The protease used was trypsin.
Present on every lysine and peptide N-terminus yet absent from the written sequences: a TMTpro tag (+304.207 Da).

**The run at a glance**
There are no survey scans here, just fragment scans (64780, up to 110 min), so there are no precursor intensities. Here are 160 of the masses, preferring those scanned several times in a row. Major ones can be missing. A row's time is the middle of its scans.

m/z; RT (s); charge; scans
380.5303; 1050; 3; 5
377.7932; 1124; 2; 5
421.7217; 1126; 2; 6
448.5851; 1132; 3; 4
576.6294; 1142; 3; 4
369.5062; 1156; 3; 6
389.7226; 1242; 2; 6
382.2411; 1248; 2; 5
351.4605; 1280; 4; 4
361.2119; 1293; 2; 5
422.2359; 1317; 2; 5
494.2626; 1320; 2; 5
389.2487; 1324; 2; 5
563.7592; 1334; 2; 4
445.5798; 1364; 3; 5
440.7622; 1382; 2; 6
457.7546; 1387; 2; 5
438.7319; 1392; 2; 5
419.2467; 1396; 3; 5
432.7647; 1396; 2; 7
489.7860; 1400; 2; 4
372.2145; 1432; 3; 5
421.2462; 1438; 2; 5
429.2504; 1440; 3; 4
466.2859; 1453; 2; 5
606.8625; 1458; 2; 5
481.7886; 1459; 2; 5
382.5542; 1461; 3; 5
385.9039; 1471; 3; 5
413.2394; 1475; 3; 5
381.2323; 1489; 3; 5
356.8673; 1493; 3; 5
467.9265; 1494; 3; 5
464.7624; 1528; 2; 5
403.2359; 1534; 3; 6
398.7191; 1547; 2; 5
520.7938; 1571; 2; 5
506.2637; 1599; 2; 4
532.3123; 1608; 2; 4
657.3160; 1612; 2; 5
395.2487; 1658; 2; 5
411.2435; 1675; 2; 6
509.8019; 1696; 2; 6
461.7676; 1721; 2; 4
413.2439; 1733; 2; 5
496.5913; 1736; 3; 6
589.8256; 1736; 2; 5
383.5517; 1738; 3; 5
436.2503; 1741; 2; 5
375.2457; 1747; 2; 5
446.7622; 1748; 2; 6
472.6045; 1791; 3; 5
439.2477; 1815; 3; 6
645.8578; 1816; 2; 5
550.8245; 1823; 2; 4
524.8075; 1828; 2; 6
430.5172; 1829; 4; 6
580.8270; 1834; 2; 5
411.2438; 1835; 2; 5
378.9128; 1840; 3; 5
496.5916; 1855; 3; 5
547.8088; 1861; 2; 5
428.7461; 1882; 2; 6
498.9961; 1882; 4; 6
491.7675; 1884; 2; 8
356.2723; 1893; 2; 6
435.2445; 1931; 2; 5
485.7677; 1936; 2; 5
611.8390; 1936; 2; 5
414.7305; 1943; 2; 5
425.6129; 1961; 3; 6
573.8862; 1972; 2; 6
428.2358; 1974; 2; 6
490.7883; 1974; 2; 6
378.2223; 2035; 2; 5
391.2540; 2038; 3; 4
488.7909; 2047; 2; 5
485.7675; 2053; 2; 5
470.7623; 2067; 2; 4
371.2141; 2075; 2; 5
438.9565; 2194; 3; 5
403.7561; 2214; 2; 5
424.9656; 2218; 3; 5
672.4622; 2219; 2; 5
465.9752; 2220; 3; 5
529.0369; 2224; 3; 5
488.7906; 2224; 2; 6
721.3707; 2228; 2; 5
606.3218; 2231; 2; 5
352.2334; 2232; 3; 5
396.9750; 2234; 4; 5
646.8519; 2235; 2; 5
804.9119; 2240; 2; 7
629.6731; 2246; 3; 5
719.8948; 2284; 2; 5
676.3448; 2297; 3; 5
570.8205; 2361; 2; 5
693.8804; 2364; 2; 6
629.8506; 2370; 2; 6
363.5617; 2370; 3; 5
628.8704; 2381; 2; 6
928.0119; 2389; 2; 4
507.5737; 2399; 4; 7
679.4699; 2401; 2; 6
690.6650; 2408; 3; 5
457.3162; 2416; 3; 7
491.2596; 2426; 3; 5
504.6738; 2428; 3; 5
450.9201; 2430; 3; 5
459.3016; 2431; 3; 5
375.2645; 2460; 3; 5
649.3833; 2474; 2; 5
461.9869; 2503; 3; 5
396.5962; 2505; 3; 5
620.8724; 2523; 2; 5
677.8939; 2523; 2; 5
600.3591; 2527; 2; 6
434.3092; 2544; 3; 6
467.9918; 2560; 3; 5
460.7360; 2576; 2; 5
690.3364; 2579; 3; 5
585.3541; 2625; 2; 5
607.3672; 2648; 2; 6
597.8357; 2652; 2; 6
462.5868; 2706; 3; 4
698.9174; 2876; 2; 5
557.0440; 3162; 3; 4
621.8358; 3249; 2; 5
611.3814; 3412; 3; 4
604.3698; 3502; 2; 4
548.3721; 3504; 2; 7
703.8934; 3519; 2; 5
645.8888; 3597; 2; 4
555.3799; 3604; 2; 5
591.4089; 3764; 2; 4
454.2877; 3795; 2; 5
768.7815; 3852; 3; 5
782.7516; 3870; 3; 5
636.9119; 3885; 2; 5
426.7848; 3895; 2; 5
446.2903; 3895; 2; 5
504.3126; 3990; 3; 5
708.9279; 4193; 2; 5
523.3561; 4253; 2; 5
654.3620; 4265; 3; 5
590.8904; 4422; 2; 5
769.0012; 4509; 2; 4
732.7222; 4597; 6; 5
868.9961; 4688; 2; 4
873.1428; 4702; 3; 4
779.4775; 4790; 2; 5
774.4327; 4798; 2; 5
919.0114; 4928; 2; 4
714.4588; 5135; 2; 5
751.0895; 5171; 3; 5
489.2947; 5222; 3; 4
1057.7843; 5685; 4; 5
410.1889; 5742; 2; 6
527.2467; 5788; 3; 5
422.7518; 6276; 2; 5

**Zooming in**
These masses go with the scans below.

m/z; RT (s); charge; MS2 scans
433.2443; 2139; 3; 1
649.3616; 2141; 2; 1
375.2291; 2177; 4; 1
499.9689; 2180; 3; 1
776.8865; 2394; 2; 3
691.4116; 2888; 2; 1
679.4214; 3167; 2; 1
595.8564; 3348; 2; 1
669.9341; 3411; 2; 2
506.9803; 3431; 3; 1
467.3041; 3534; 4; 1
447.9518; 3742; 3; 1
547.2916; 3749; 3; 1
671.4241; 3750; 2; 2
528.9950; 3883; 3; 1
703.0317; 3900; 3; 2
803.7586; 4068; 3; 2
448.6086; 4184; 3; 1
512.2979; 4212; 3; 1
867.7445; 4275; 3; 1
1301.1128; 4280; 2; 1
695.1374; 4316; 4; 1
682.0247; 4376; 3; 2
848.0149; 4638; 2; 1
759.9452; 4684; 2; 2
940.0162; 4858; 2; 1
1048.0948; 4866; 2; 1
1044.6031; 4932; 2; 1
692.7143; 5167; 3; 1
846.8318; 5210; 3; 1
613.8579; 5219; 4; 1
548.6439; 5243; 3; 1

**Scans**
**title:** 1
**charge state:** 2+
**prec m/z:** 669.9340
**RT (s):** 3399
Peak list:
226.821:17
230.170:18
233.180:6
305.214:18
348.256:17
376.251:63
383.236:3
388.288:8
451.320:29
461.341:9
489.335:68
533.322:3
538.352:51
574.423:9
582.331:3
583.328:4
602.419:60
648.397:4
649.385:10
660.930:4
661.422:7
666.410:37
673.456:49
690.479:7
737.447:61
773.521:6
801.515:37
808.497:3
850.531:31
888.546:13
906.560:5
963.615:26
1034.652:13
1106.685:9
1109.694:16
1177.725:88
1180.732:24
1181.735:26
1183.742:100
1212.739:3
Ion assignments:
b2: 489.335
b1: 376.251
y4: 737.447
b3: 602.419
y2: 538.352
b4: 673.456
y3: 666.410
b5: 801.515
y5: 850.531
y1: 451.320
y6: 963.615
intact tag: 305.214
a1: 348.256
b6: 888.546
y3-NH3: 649.385
a2: 461.341
a3: 574.423
parent-NH3 2+: 661.422
a5: 773.521
y3-H2O: 648.397
parent-H2O 2+: 660.930
Proposed peptides: {"ALLAQSK": "99%"}

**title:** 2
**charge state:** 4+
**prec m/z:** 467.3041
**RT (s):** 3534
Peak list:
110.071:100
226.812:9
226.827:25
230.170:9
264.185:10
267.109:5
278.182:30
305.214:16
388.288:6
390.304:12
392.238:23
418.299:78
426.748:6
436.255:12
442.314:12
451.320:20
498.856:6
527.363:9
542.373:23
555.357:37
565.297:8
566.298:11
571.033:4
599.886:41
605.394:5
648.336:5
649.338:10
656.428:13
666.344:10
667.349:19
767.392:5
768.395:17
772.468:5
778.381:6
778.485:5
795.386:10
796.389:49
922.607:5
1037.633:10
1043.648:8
Ion assignments:
imm H: 110.071
b1: 418.299
y5 2+: 599.886
b2: 555.357
b2 2+: 278.182
y4 2+: 542.373
b4 2+: 392.238
y1: 451.320
intact tag: 305.214
y6 2+: 656.428
a1: 390.304
y2 2+: 442.314
a2: 527.363
b5-H2O 2+: 426.748
y3 2+: 498.856
Proposed peptides: {"LHIDSLKK": "95%"}

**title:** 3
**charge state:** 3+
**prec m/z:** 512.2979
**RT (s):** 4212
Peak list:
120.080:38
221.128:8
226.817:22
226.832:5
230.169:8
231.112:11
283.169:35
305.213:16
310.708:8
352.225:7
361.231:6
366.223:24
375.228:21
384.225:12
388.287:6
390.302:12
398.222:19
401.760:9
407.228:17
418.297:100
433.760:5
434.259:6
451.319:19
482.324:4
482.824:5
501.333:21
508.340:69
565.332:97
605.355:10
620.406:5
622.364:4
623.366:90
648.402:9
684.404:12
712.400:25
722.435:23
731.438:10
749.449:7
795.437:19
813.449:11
Ion assignments:
b1: 418.297
b2: 565.332
y3: 623.366
y2: 508.340
imm F: 120.080
b3: 712.400
y4: 722.435
b2-CH4SO: 501.333
b4-H2O: 795.437
y1: 451.319
intact tag: 305.213
a1: 390.302
a3: 684.404
b4: 813.449
y3-H2O: 605.355
b3-CH4SO: 648.402
b4-CH4SO: 749.449
Proposed peptides: {"LM(ox)FTVDGK": "99%"}

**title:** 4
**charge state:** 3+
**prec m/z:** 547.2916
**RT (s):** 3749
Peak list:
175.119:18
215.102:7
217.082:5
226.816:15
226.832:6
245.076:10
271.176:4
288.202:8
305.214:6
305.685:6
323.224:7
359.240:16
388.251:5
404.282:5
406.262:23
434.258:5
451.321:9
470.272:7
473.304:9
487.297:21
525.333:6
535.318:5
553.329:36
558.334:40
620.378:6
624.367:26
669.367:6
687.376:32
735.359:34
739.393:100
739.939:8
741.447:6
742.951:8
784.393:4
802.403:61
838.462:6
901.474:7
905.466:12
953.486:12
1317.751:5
Ion assignments:
b4: 739.393
y7: 802.403
y5: 558.334
b2: 553.329
y6: 687.376
b3: 624.367
b1: 406.262
y4: 487.297
y1: 175.119
y3: 359.240
b6: 953.486
internal DE: 245.076
y2: 288.202
y4-NH3: 470.272
y8: 901.474
internal DV: 215.102
y6-H2O: 669.367
a2: 525.333
b5: 838.462
intact tag: 305.214
internal DE-CO: 217.082
b2-H2O: 535.318
y7-H2O: 784.393
y2-NH3: 271.176
Proposed peptides: {"TFADVDEAQALR": "99%"}

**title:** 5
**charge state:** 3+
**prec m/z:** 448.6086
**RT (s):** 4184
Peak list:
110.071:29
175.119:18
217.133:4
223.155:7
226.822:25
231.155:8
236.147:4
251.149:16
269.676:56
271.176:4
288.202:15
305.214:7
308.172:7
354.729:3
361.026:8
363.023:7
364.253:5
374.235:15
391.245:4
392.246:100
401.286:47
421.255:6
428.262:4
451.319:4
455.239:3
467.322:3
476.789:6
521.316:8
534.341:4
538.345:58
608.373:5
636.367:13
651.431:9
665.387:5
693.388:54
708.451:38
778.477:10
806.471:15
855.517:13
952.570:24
Ion assignments:
b1: 392.246
y4: 538.345
y4 2+: 269.676
b4: 693.388
y3: 401.286
y6: 708.451
imm H: 110.071
y8: 952.570
y1: 175.119
internal IH: 251.149
y2: 288.202
b5: 806.471
y7: 855.517
b3: 636.367
a5: 778.477
y5: 651.431
y4-NH3: 521.316
intact tag: 305.214
internal IH-CO: 223.155
internal GIH: 308.172
internal GIHL: 421.255
y8 2+: 476.789
a3: 608.373
a1: 364.253
y7 2+: 428.262
y2-NH3: 271.176
y6 2+: 354.729
internal FGIH: 455.239
Proposed peptides: {"SPFGIHLIR": "99%"}

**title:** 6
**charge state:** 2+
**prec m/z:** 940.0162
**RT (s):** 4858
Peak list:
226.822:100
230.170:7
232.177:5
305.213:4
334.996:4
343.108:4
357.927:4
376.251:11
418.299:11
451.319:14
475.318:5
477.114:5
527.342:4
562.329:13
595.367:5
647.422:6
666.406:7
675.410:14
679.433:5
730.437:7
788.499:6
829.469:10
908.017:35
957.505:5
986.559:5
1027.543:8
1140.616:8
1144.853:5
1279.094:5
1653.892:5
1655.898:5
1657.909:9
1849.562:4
Ion assignments:
parent-CH4SO 2+: 908.017
b3: 675.410
y1: 451.319
b2: 562.329
b1: 376.251
y5: 829.469
y8-CH4SO: 1140.616
y4: 666.406
b4: 788.499
a3: 647.422
y3: 595.367
b6-CH4SO: 986.559
intact tag: 305.213
Proposed peptides: {"AWILM(ox)DYASGK": "99%"}

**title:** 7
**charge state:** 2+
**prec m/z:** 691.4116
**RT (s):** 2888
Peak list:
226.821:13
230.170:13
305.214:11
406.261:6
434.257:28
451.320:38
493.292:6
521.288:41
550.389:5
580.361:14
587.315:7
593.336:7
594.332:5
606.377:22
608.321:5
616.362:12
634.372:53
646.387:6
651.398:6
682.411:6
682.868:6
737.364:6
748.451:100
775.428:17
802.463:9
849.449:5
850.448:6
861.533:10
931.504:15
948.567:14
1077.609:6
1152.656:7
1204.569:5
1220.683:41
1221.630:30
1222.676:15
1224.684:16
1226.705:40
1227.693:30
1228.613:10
Ion assignments:
y4: 748.451
b3: 634.372
b2: 521.288
y1: 451.320
b1: 434.257
a3: 606.377
b6: 931.504
y6: 948.567
y2: 580.361
b3-H2O: 616.362
intact tag: 305.214
y5: 861.533
b5: 802.463
y3: 651.398
parent-H2O 2+: 682.411
a1: 406.261
a2: 493.292
Proposed peptides: {"ESLPAEK": "99%"}

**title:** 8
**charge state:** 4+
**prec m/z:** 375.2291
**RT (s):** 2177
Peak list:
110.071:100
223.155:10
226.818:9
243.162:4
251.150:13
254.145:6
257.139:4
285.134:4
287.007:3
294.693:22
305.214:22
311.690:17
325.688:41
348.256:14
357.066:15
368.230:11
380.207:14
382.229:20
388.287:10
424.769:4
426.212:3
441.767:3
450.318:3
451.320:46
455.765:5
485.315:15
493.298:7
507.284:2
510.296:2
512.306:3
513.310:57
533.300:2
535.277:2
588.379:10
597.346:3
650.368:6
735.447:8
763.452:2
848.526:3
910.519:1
Ion assignments:
imm H: 110.071
b2: 513.310
y1: 451.320
b3 2+: 325.688
y2 2+: 294.693
intact tag: 305.214
b4 2+: 382.229
a2: 485.315
a1: 348.256
internal HL: 251.150
y3 2+: 368.230
y2: 588.379
internal HL-CO: 223.155
y3: 735.447
y5 2+: 493.298
b3: 650.368
b5 2+: 455.765
internal FH-CO: 257.139
internal FH: 285.134
y4 2+: 424.769
y4: 848.526
b4: 763.452
internal HHLF: 535.277
b5: 910.519
Proposed peptides: {"AHHLFHK": "99%"}

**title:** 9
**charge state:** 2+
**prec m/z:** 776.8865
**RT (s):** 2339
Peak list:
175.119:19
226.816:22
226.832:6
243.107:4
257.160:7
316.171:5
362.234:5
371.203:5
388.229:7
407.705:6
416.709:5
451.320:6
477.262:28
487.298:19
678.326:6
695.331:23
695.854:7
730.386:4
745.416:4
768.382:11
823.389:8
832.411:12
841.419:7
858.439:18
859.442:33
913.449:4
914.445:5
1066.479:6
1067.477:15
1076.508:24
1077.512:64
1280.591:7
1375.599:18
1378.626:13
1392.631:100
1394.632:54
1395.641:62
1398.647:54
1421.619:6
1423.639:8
Ion assignments:
b2: 477.262
y8: 1076.508
b3: 695.331
y1: 175.119
y4: 487.298
y7: 858.439
b4: 823.389
y3: 388.229
y2-NH3: 257.160
y7-NH3: 841.419
b6: 1066.479
b1: 362.234
y3-NH3: 371.203
y6: 730.386
Proposed peptides: {"GDW(diox)QNEVNVR": "90%"}

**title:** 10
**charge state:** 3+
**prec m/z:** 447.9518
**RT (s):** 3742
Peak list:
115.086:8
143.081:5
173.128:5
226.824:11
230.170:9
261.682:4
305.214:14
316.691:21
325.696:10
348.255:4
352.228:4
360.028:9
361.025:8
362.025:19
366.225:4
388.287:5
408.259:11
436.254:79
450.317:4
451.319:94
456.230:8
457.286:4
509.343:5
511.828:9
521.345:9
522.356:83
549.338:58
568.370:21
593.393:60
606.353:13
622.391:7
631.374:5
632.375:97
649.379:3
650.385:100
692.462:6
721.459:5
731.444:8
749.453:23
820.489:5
Ion assignments:
b3: 650.385
b3-H2O: 632.375
y1: 451.319
y2: 522.356
b1: 436.254
y3: 593.393
b2: 549.338
b4: 749.453
intact tag: 305.214
a1: 408.259
a2: 521.345
b4-H2O: 731.444
internal AA-CO: 115.086
a3: 622.391
y4: 692.462
a4: 721.459
internal AA: 143.081
b5: 820.489
y2 2+: 261.682
Proposed peptides: {"MITVAAK": "99%"}

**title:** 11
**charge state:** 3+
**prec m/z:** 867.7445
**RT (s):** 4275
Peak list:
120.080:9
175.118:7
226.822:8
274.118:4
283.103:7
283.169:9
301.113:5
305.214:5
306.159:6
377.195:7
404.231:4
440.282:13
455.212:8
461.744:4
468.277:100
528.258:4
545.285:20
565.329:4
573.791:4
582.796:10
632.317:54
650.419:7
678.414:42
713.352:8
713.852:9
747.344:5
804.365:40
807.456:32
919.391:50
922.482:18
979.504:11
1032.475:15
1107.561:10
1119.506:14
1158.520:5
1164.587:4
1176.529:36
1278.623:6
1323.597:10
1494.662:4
Ion assignments:
b1: 468.277
y6: 632.317
y9: 919.391
b3: 678.414
y8: 804.365
y12: 1176.529
b4: 807.456
y5: 545.285
b5: 922.482
y10: 1032.475
y11: 1119.506
a1: 440.282
b6: 979.504
y13: 1323.597
b7: 1107.561
imm F: 120.080
internal PLED: 455.212
y1: 175.118
a3: 650.419
y3: 377.195
y2: 306.159
b9: 1278.623
y7: 747.344
y12-H2O: 1158.520
intact tag: 305.214
internal DGQ: 301.113
y15: 1494.662
y5-NH3: 528.258
b2: 565.329
b8: 1164.587
Proposed peptides: {"YPLEDGQGNFGSIDGDSPAAMR": "99%"}

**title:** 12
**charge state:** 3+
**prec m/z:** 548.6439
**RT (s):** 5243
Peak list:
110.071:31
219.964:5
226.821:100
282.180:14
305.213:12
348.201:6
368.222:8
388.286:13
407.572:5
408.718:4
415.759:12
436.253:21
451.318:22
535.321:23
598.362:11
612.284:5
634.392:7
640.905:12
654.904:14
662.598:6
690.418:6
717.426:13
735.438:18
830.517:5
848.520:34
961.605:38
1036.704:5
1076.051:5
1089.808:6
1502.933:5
Ion assignments:
b6: 961.605
b5: 848.520
imm H: 110.071
b2: 535.321
b1: 436.253
b4: 735.438
b9 2+: 654.904
internal PIA: 282.180
b4-H2O: 717.426
intact tag: 305.213
b8 2+: 598.362
b3: 634.392
b10 2+: 690.418
internal IHP: 348.201
b5-H2O: 830.517
Proposed peptides: {"MVVTLIHPIAMD": "99%"}

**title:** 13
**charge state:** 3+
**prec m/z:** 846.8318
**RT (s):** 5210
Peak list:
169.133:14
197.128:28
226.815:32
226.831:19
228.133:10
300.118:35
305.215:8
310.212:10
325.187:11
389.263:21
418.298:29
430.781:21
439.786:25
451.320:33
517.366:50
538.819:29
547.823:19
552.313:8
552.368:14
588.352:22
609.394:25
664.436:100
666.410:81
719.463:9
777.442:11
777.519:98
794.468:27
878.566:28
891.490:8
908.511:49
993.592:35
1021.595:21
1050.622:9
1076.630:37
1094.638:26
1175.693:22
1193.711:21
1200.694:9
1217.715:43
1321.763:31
Ion assignments:
b3: 664.436
b4: 777.519
y4: 666.410
b2: 517.366
y6: 908.511
y9: 1217.715
b7-H2O: 1076.630
b6: 993.592
y1: 451.320
b9: 1321.763
b1: 418.298
internal PV: 197.128
b5: 878.566
y5: 794.468
b7: 1094.638
y3: 609.394
b8-H2O: 1175.693
y7: 1021.595
b8: 1193.711
internal PV-CO: 169.133
y2: 552.368
internal VQP: 325.187
y5-NH3: 777.442
internal PVI: 310.212
internal VQ: 228.133
y9-NH3: 1200.694
intact tag: 305.215
y6-NH3: 891.490
internal PVINQ: 552.313
Proposed peptides: {"LVFITDTVQPVINQGGTK": "99%"}

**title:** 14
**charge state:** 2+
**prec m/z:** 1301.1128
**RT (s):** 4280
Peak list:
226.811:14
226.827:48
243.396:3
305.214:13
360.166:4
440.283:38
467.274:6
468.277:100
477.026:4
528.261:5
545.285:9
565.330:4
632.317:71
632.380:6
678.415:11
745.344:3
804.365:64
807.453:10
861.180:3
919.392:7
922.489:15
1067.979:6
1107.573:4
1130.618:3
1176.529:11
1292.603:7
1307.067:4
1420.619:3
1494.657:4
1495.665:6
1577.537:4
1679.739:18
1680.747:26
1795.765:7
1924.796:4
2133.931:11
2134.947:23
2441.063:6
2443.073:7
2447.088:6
The same neutral mass as scan 11, at another charge and at about the same time. The peaks in common include scan 11's b4, b5, y5, y6, y8, y9, y12 and y15.
Ion assignments:
b1: 468.277
y6: 632.317
y8: 804.365
a1: 440.283
y17 isotope: 1680.747
y21 isotope: 2134.947
y17: 1679.739
b5: 922.489
intact tag: 305.214
y12: 1176.529
b3: 678.415
y21: 2133.931
b4: 807.453
y5: 545.285
y9: 919.392
parent-NH3 2+: 1292.603
y15 isotope: 1495.665
y5-NH3: 528.261
y15: 1494.657
y3-NH3: 360.166
b2: 565.330
y14-NH3: 1420.619
Proposed peptides: {"YPLEDGQGNFGSIDGDSPAAMR": "99%"}

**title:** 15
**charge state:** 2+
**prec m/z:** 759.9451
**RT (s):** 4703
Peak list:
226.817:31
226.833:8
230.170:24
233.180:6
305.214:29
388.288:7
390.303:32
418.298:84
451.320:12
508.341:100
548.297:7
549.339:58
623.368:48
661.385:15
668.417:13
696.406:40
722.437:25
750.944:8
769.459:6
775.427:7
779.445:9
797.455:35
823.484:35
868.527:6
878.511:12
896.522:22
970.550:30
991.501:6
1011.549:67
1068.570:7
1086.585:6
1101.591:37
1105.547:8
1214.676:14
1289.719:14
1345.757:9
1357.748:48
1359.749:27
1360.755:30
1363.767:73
Compared with scan 3, this peptide measures about 16.00 Da lighter. The peaks in common include that scan's b1, y1, y2, y3 and y4. Shifted by that mass: scan 3's b2 to 549.339, b3 to 696.406, b4 to 797.455.
Ion assignments:
y2: 508.341
b1: 418.298
b6: 1011.549
b2: 549.339
y3: 623.368
b3: 696.406
y7: 1101.591
b4: 797.455
y5: 823.484
a1: 390.303
y6: 970.550
intact tag: 305.214
y4: 722.437
b5: 896.522
a3: 668.417
y1: 451.320
b5-H2O: 878.511
b4-H2O: 779.445
parent-H2O 2+: 750.944
b7: 1068.570
a5: 868.527
a4: 769.459
Proposed peptides: {"LMFTVDGK": "99%"}

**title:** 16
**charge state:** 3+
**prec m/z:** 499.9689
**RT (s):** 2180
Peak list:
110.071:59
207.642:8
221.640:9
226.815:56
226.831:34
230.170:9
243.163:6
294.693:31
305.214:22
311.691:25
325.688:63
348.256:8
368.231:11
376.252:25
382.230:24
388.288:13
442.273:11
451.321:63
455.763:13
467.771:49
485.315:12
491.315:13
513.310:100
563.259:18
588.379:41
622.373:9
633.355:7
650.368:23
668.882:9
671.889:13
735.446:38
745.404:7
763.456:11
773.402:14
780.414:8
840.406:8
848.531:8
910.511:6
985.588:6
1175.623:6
The same neutral mass as scan 8, in a different charge state and at about the same time. Shared peaks include that scan's b4 2+, b5 2+, y1, y2, y2 2+, y3, y3 2+ and y4.
Ion assignments:
b2: 513.310
b3 2+: 325.688
y1: 451.321
imm H: 110.071
y2: 588.379
y3: 735.446
y2 2+: 294.693
b1: 376.252
b4 2+: 382.230
b3: 650.368
intact tag: 305.214
b5 2+: 455.763
a2: 485.315
b4: 763.456
y3 2+: 368.231
a3: 622.373
y4: 848.531
a1: 348.256
y5: 985.588
Proposed peptides: {"AHHLFHK": "99%"}

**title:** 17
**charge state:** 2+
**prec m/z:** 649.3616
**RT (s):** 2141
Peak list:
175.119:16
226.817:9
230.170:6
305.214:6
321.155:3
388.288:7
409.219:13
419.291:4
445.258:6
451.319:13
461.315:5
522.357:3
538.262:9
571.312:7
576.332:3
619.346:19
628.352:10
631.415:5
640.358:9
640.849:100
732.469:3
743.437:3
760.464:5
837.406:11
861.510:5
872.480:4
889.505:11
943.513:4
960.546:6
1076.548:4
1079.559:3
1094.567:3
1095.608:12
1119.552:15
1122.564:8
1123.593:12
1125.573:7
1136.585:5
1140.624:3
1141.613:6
Ion assignments:
parent-NH3 2+: 640.849
y1: 175.119
y3: 409.219
b7: 1123.593
a7: 1095.608
y7: 837.406
b5: 889.505
y4: 538.262
parent-H2O 2+: 640.358
intact tag: 305.214
b6: 960.546
b5 2+: 445.258
b1: 461.315
b3: 631.415
b4: 760.464
a5: 861.510
b6-NH3: 943.513
b5-NH3: 872.480
b4-NH3: 743.437
a4: 732.469
y2-NH3: 321.155
Proposed peptides: {"RGIEEAYR": "99%"}

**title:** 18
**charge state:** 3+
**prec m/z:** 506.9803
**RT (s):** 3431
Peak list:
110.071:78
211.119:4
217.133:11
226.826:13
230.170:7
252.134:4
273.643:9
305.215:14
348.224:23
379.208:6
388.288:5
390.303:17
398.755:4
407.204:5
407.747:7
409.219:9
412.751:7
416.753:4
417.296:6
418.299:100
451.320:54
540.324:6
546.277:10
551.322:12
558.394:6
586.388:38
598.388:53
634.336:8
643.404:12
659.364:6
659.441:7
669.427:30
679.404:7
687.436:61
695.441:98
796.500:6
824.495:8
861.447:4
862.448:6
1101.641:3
Ion assignments:
b1: 418.299
y3: 695.441
imm H: 110.071
b4: 687.436
y1: 451.320
y2: 598.388
b3: 586.388
b4-H2O: 669.427
y3 2+: 348.224
a1: 390.303
intact tag: 305.215
y7 2+: 551.322
b5: 824.495
a4: 659.441
b5 2+: 412.751
a3: 558.394
a5: 796.500
internal PATH: 407.204
y4 2+: 416.753
y7: 1101.641
Proposed peptides: {"LPATHPFK": "99%"}
Another precursor seems to contribute: VDDLDIHAYR, charge 3, m/z 507.61; its peaks: y3 409.219, y4 546.277, b3 634.336, y5 659.364, b5 862.448

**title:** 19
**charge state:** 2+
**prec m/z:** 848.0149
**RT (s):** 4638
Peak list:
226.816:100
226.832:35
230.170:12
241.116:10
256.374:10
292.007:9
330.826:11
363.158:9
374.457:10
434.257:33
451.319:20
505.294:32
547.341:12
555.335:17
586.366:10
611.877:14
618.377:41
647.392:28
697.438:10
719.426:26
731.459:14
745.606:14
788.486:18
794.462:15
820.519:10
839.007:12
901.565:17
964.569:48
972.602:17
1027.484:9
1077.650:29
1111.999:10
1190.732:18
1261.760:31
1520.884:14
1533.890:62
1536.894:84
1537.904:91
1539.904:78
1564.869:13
Ion assignments:
y9: 964.569
b3: 618.377
b1: 434.257
b2: 505.294
y12: 1261.760
y10: 1077.650
b10 2+: 647.392
b5: 788.486
y11: 1190.732
b6: 901.565
b8 2+: 555.335
b7: 972.602
y7: 794.462
b4: 731.459
b9 2+: 611.877
parent-H2O 2+: 839.007
y5: 586.366
Proposed peptides: {"EALIGLAHIAVQR": "99%"}

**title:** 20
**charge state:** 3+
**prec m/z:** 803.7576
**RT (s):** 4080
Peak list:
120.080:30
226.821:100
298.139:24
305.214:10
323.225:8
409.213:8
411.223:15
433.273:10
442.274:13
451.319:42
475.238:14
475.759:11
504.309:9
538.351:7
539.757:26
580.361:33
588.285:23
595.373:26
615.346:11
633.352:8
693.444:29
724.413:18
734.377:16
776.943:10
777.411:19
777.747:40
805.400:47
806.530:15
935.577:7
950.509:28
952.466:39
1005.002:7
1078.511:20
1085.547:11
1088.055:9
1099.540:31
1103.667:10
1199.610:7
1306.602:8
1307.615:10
Ion assignments:
y1: 451.319
y2: 580.361
y3: 693.444
b6 2+: 539.757
internal PAE: 298.139
b7 2+: 588.285
b6: 1078.511
b3: 734.377
y4: 806.530
internal PAEL: 411.223
b5 2+: 475.238
b1: 442.274
y7: 1103.667
intact tag: 305.214
b8 isotope: 1307.615
b4-H2O 2+: 409.213
b8: 1306.602
y5: 935.577
Proposed peptides: {"HYETNEPMPAELIEK": "99%"}

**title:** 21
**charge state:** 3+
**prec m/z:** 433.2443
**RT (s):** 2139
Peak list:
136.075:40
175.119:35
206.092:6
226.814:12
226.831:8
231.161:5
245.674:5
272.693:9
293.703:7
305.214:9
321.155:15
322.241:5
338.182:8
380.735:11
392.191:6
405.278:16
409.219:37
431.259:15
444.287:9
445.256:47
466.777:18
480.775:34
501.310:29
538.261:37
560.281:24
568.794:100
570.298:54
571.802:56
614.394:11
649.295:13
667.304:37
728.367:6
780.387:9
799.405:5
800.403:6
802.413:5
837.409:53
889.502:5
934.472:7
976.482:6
The same neutral mass as scan 17, in a different charge state and at about the same time. Recurring here: that scan's b5, b5 2+, y1, y3, y4 and y7.
Ion assignments:
y7: 837.409
b5 2+: 445.256
imm Y: 136.075
y4: 538.261
y5: 667.304
y3: 409.219
y1: 175.119
b6 2+: 480.775
b2-NH3: 501.310
y2-NH3: 321.155
y5-H2O: 649.295
b4 2+: 380.735
b3-NH3: 614.394
intact tag: 305.214
y6: 780.387
y2: 338.182
y3-NH3: 392.191
b1 2+: 231.161
b5: 889.502
Proposed peptides: {"RGIEEAYR": "99%"}

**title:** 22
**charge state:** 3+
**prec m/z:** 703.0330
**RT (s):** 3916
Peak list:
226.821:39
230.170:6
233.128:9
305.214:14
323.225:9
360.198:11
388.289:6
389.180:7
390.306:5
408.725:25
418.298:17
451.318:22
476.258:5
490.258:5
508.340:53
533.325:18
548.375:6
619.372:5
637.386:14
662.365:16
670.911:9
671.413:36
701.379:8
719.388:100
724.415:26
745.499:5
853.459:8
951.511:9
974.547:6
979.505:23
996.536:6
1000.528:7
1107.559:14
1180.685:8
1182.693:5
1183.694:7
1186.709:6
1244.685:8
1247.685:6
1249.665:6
Ion assignments:
b4: 719.388
y2: 508.340
y4: 724.415
b6: 979.505
y1: 451.318
b2: 533.325
b1: 418.298
b3: 662.365
y3: 637.386
b7: 1107.559
intact tag: 305.214
a6: 951.511
y5: 853.459
b4-H2O: 701.379
y6: 1000.528
internal PYQ: 389.180
y3-H2O: 619.372
a1: 390.306
Proposed peptides: {"IN(deam)EGPYQFESEGK": "99%"}

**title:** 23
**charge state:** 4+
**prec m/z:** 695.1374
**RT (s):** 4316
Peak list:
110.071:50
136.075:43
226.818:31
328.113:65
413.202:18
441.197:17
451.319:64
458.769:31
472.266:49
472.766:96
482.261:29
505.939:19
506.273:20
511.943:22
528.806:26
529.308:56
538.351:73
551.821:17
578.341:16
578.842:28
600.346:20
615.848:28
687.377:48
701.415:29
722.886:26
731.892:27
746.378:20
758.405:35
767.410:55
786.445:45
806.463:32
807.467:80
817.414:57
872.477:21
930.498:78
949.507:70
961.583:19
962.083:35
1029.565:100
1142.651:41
Ion assignments:
y2: 538.351
y1: 451.319
b10 2+: 767.410
imm H: 110.071
imm Y: 136.075
b10-H2O 2+: 758.405
y3: 701.415
b7 2+: 615.848
b9 2+: 731.892
b9-H2O 2+: 722.886
b10 3+: 511.943
b12 2+: 872.477
b6 2+: 551.821
Proposed peptides: {"RLVEYHQMTAPLIGYYSK": "90%"}
Another precursor seems to contribute: LFGGQHLVIAQQSLDR, charge 3, m/z 696.06; its peaks: y6 746.378, b5 807.467, y7 817.414, y8 930.498, y9 1029.565, y10 1142.651

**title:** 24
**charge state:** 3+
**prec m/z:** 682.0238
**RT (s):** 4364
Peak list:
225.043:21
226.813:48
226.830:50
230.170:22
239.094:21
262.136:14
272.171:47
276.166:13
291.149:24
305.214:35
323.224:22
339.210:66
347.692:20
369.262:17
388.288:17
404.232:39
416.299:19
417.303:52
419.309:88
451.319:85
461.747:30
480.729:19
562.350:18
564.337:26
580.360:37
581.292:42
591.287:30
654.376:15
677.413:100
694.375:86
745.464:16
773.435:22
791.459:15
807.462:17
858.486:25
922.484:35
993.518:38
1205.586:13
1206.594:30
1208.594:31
Ion assignments:
y3: 677.413
b3: 694.375
y1: 451.319
y3 2+: 339.210
b2: 581.292
b6: 993.518
y2: 580.360
b5: 922.484
intact tag: 305.214
b5-CH4SO: 858.486
y2-H2O: 562.350
b4: 807.462
y4: 791.459
Proposed peptides: {"EM(ox)LLDAMENPEK": "99%"}

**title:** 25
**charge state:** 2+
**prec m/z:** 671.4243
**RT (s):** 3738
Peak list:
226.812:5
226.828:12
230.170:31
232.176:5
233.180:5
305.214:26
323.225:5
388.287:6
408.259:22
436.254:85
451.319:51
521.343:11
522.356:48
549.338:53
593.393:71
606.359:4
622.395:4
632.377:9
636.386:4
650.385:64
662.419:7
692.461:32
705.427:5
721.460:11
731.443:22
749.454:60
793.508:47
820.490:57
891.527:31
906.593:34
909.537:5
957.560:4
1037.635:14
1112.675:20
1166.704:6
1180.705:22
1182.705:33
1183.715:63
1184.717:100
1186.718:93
The same neutral mass as scan 10, at another charge and at about the same time. The peaks in common include that scan's b2, b3, b4, b5, y1, y2, y3 and y4.
Ion assignments:
b1: 436.254
y3: 593.393
b3: 650.385
b4: 749.454
b5: 820.490
b2: 549.338
y1: 451.319
y2: 522.356
y5: 793.508
y6: 906.593
y4: 692.461
b6: 891.527
intact tag: 305.214
a1: 408.259
b4-H2O: 731.443
a2: 521.343
a4: 721.460
b3-H2O: 632.377
parent-H2O 2+: 662.419
a3: 622.395
Proposed peptides: {"MITVAAK": "99%"}

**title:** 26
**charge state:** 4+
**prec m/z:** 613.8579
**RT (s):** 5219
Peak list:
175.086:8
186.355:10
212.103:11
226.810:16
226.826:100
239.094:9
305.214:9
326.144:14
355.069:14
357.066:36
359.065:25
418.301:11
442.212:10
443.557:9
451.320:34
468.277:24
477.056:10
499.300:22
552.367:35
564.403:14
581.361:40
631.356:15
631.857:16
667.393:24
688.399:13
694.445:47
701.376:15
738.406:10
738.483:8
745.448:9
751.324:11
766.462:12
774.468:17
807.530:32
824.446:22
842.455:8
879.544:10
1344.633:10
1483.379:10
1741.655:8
Ion assignments:
b3: 694.445
b2: 581.361
y2: 552.367
y1: 451.320
b4: 807.530
b1: 468.277
y3: 667.393
internal PNN: 326.144
y4: 766.462
y5: 879.544
internal PNMV: 442.212
intact tag: 305.214
Proposed peptides: {"YLLLPNNPNMVIVDTK": "99%"}

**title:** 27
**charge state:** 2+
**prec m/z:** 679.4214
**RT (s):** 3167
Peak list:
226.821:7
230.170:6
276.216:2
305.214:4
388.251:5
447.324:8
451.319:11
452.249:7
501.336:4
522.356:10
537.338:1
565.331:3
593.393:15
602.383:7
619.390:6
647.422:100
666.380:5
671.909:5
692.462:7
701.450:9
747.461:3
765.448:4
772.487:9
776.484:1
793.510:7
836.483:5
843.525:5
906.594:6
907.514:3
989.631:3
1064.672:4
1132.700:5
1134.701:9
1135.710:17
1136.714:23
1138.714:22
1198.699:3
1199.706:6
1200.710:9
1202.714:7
Compared with scan 25, the neutral mass is about 15.99 Da heavier. Shared peaks include scan 25's y1, y2, y3, y4, y5 and y6. Shifted by that mass: that scan's b1 to 452.249, b2 to 565.331, b3 to 666.380, b4 to 765.448, b5 to 836.483.
Ion assignments:
parent-CH4SO 2+: 647.422
y3: 593.393
y1: 451.319
y2: 522.356
b4-CH4SO: 701.450
b5-CH4SO: 772.487
y4: 692.462
y5: 793.510
b1: 452.249
b3-CH4SO: 602.383
y6: 906.594
b6-CH4SO: 843.525
y5-H2O 2+: 388.251
b3: 666.380
b5: 836.483
intact tag: 305.214
b4: 765.448
b2-CH4SO: 501.336
b2: 565.331
b6: 907.514
a2: 537.338
y5-NH3: 776.484
Proposed peptides: {"M(ox)ITVAAK": "99%"}

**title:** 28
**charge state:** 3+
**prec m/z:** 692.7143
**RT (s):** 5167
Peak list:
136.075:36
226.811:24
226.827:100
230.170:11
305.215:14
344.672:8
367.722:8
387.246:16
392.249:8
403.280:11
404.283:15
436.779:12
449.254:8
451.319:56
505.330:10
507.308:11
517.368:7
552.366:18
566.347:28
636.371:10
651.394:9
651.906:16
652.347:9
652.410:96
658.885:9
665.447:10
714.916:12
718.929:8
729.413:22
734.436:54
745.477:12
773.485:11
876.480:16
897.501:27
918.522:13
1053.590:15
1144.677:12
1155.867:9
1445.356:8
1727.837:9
Ion assignments:
y1: 451.319
b4: 734.436
imm Y: 136.075
y2: 566.347
b5: 897.501
y3: 729.413
y4: 876.480
b7: 1053.590
intact tag: 305.215
b2: 507.308
Proposed peptides: {"TTLNYVGFFYDK": "99%"}

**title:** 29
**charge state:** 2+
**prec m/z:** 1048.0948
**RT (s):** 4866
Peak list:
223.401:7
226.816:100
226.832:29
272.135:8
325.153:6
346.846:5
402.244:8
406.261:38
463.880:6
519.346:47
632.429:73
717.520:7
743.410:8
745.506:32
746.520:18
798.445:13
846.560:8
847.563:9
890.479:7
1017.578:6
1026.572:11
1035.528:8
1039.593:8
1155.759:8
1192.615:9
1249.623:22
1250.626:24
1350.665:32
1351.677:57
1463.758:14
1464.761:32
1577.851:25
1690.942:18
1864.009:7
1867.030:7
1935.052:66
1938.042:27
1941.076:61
Ion assignments:
b3: 632.429
b2: 519.346
b1: 406.261
y14: 1350.665
b4: 745.506
b14-NH3: 1577.851
y13 isotope: 1250.626
y13: 1249.623
y15: 1463.758
y12: 1192.615
y3: 402.244
y2-NH3: 272.135
y7: 743.410
b5: 846.560
y8: 890.479
a4: 717.520
Proposed peptides: {"TLLITGGTGSFGNAVLNR": "99%"}

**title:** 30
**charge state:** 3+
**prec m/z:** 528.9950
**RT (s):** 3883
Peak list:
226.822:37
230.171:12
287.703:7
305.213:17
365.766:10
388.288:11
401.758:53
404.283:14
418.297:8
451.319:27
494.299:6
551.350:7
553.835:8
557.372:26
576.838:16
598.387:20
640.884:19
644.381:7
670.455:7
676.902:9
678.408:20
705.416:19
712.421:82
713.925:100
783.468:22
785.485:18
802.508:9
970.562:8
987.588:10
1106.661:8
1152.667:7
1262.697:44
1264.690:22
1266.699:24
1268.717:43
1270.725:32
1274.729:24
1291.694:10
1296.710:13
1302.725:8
Ion assignments:
b4 2+: 401.758
y1: 451.319
b2-NH3: 557.372
y4: 783.468
y2: 598.387
b4-NH3: 785.485
intact tag: 305.213
b6: 987.588
b4: 802.508
b1: 418.297
b6-NH3: 970.562
b3-NH3: 670.455
b2 2+: 287.703
b6 2+: 494.299
Proposed peptides: {"LRIDANFK": "99%"}

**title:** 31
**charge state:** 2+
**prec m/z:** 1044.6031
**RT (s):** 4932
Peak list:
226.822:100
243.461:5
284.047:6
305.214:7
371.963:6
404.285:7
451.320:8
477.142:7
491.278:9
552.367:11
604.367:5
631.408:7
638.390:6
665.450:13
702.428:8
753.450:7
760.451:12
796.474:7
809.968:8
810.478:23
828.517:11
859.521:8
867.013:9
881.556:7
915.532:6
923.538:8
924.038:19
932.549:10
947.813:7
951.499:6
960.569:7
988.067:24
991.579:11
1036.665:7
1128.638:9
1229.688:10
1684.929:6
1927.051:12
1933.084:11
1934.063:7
Ion assignments:
y3: 665.450
b4: 760.451
y4: 828.517
y5: 991.579
y2: 552.367
y7: 1229.688
y6: 1128.638
y1: 451.320
b5: 859.521
intact tag: 305.214
b1: 404.285
b6: 960.569
b3: 631.408
y11: 1684.929
Proposed peptides: {"VLNEVTHYYLTK": "99%"}

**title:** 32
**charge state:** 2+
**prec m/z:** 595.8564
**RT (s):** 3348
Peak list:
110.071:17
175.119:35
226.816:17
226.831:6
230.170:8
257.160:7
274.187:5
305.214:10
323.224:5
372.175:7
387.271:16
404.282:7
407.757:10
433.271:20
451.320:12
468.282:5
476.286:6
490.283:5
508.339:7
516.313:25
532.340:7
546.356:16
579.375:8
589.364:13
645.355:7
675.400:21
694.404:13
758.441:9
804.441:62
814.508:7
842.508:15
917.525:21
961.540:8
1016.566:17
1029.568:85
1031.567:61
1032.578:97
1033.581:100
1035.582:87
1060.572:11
Ion assignments:
b4: 804.441
y1: 175.119
y4: 516.313
b5: 917.525
b3: 675.400
b1: 433.271
y3: 387.271
b2: 546.356
intact tag: 305.214
y6: 758.441
y5: 645.355
internal IEE: 372.175
y2-NH3: 257.160
y2: 274.187
Proposed peptides: {"QIEELVR": "60%", "QIEEIVR": "35%"}

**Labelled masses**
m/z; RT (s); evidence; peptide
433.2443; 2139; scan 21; RGIEEAYR
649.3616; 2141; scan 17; RGIEEAYR
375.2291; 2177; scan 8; AHHLFHK
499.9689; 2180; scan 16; AHHLFHK
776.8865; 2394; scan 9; GDW(diox)QNEVNVR
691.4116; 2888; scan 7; ESLPAEK
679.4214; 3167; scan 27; M(ox)ITVAAK
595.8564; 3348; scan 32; QIEELVR (I or L uncertain)
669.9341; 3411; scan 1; ALLAQSK
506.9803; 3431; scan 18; LPATHPFK
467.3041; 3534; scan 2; LHIDSLKK
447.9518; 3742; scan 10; MITVAAK
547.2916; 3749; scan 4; TFADVDEAQALR
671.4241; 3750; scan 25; MITVAAK
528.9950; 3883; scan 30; LRIDANFK
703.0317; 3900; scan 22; IN(deam)EGPYQFESEGK
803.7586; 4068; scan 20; HYETNEPMPAELIEK
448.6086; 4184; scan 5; SPFGIHLIR
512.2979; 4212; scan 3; LM(ox)FTVDGK
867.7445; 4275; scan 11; YPLEDGQGNFGSIDGDSPAAMR
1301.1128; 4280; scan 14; YPLEDGQGNFGSIDGDSPAAMR
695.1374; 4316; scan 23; RLVEYHQMTAPLIGYYSK
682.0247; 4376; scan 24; EM(ox)LLDAMENPEK
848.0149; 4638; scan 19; EALIGLAHIAVQR
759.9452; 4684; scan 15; LMFTVDGK
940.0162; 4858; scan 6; AWILM(ox)DYASGK
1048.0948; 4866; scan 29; TLLITGGTGSFGNAVLNR
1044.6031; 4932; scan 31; VLNEVTHYYLTK
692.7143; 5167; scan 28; TTLNYVGFFYDK
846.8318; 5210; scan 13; LVFITDTVQPVINQGGTK
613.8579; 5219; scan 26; YLLLPNNPNMVIVDTK
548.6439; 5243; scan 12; MVVTLIHPIAMD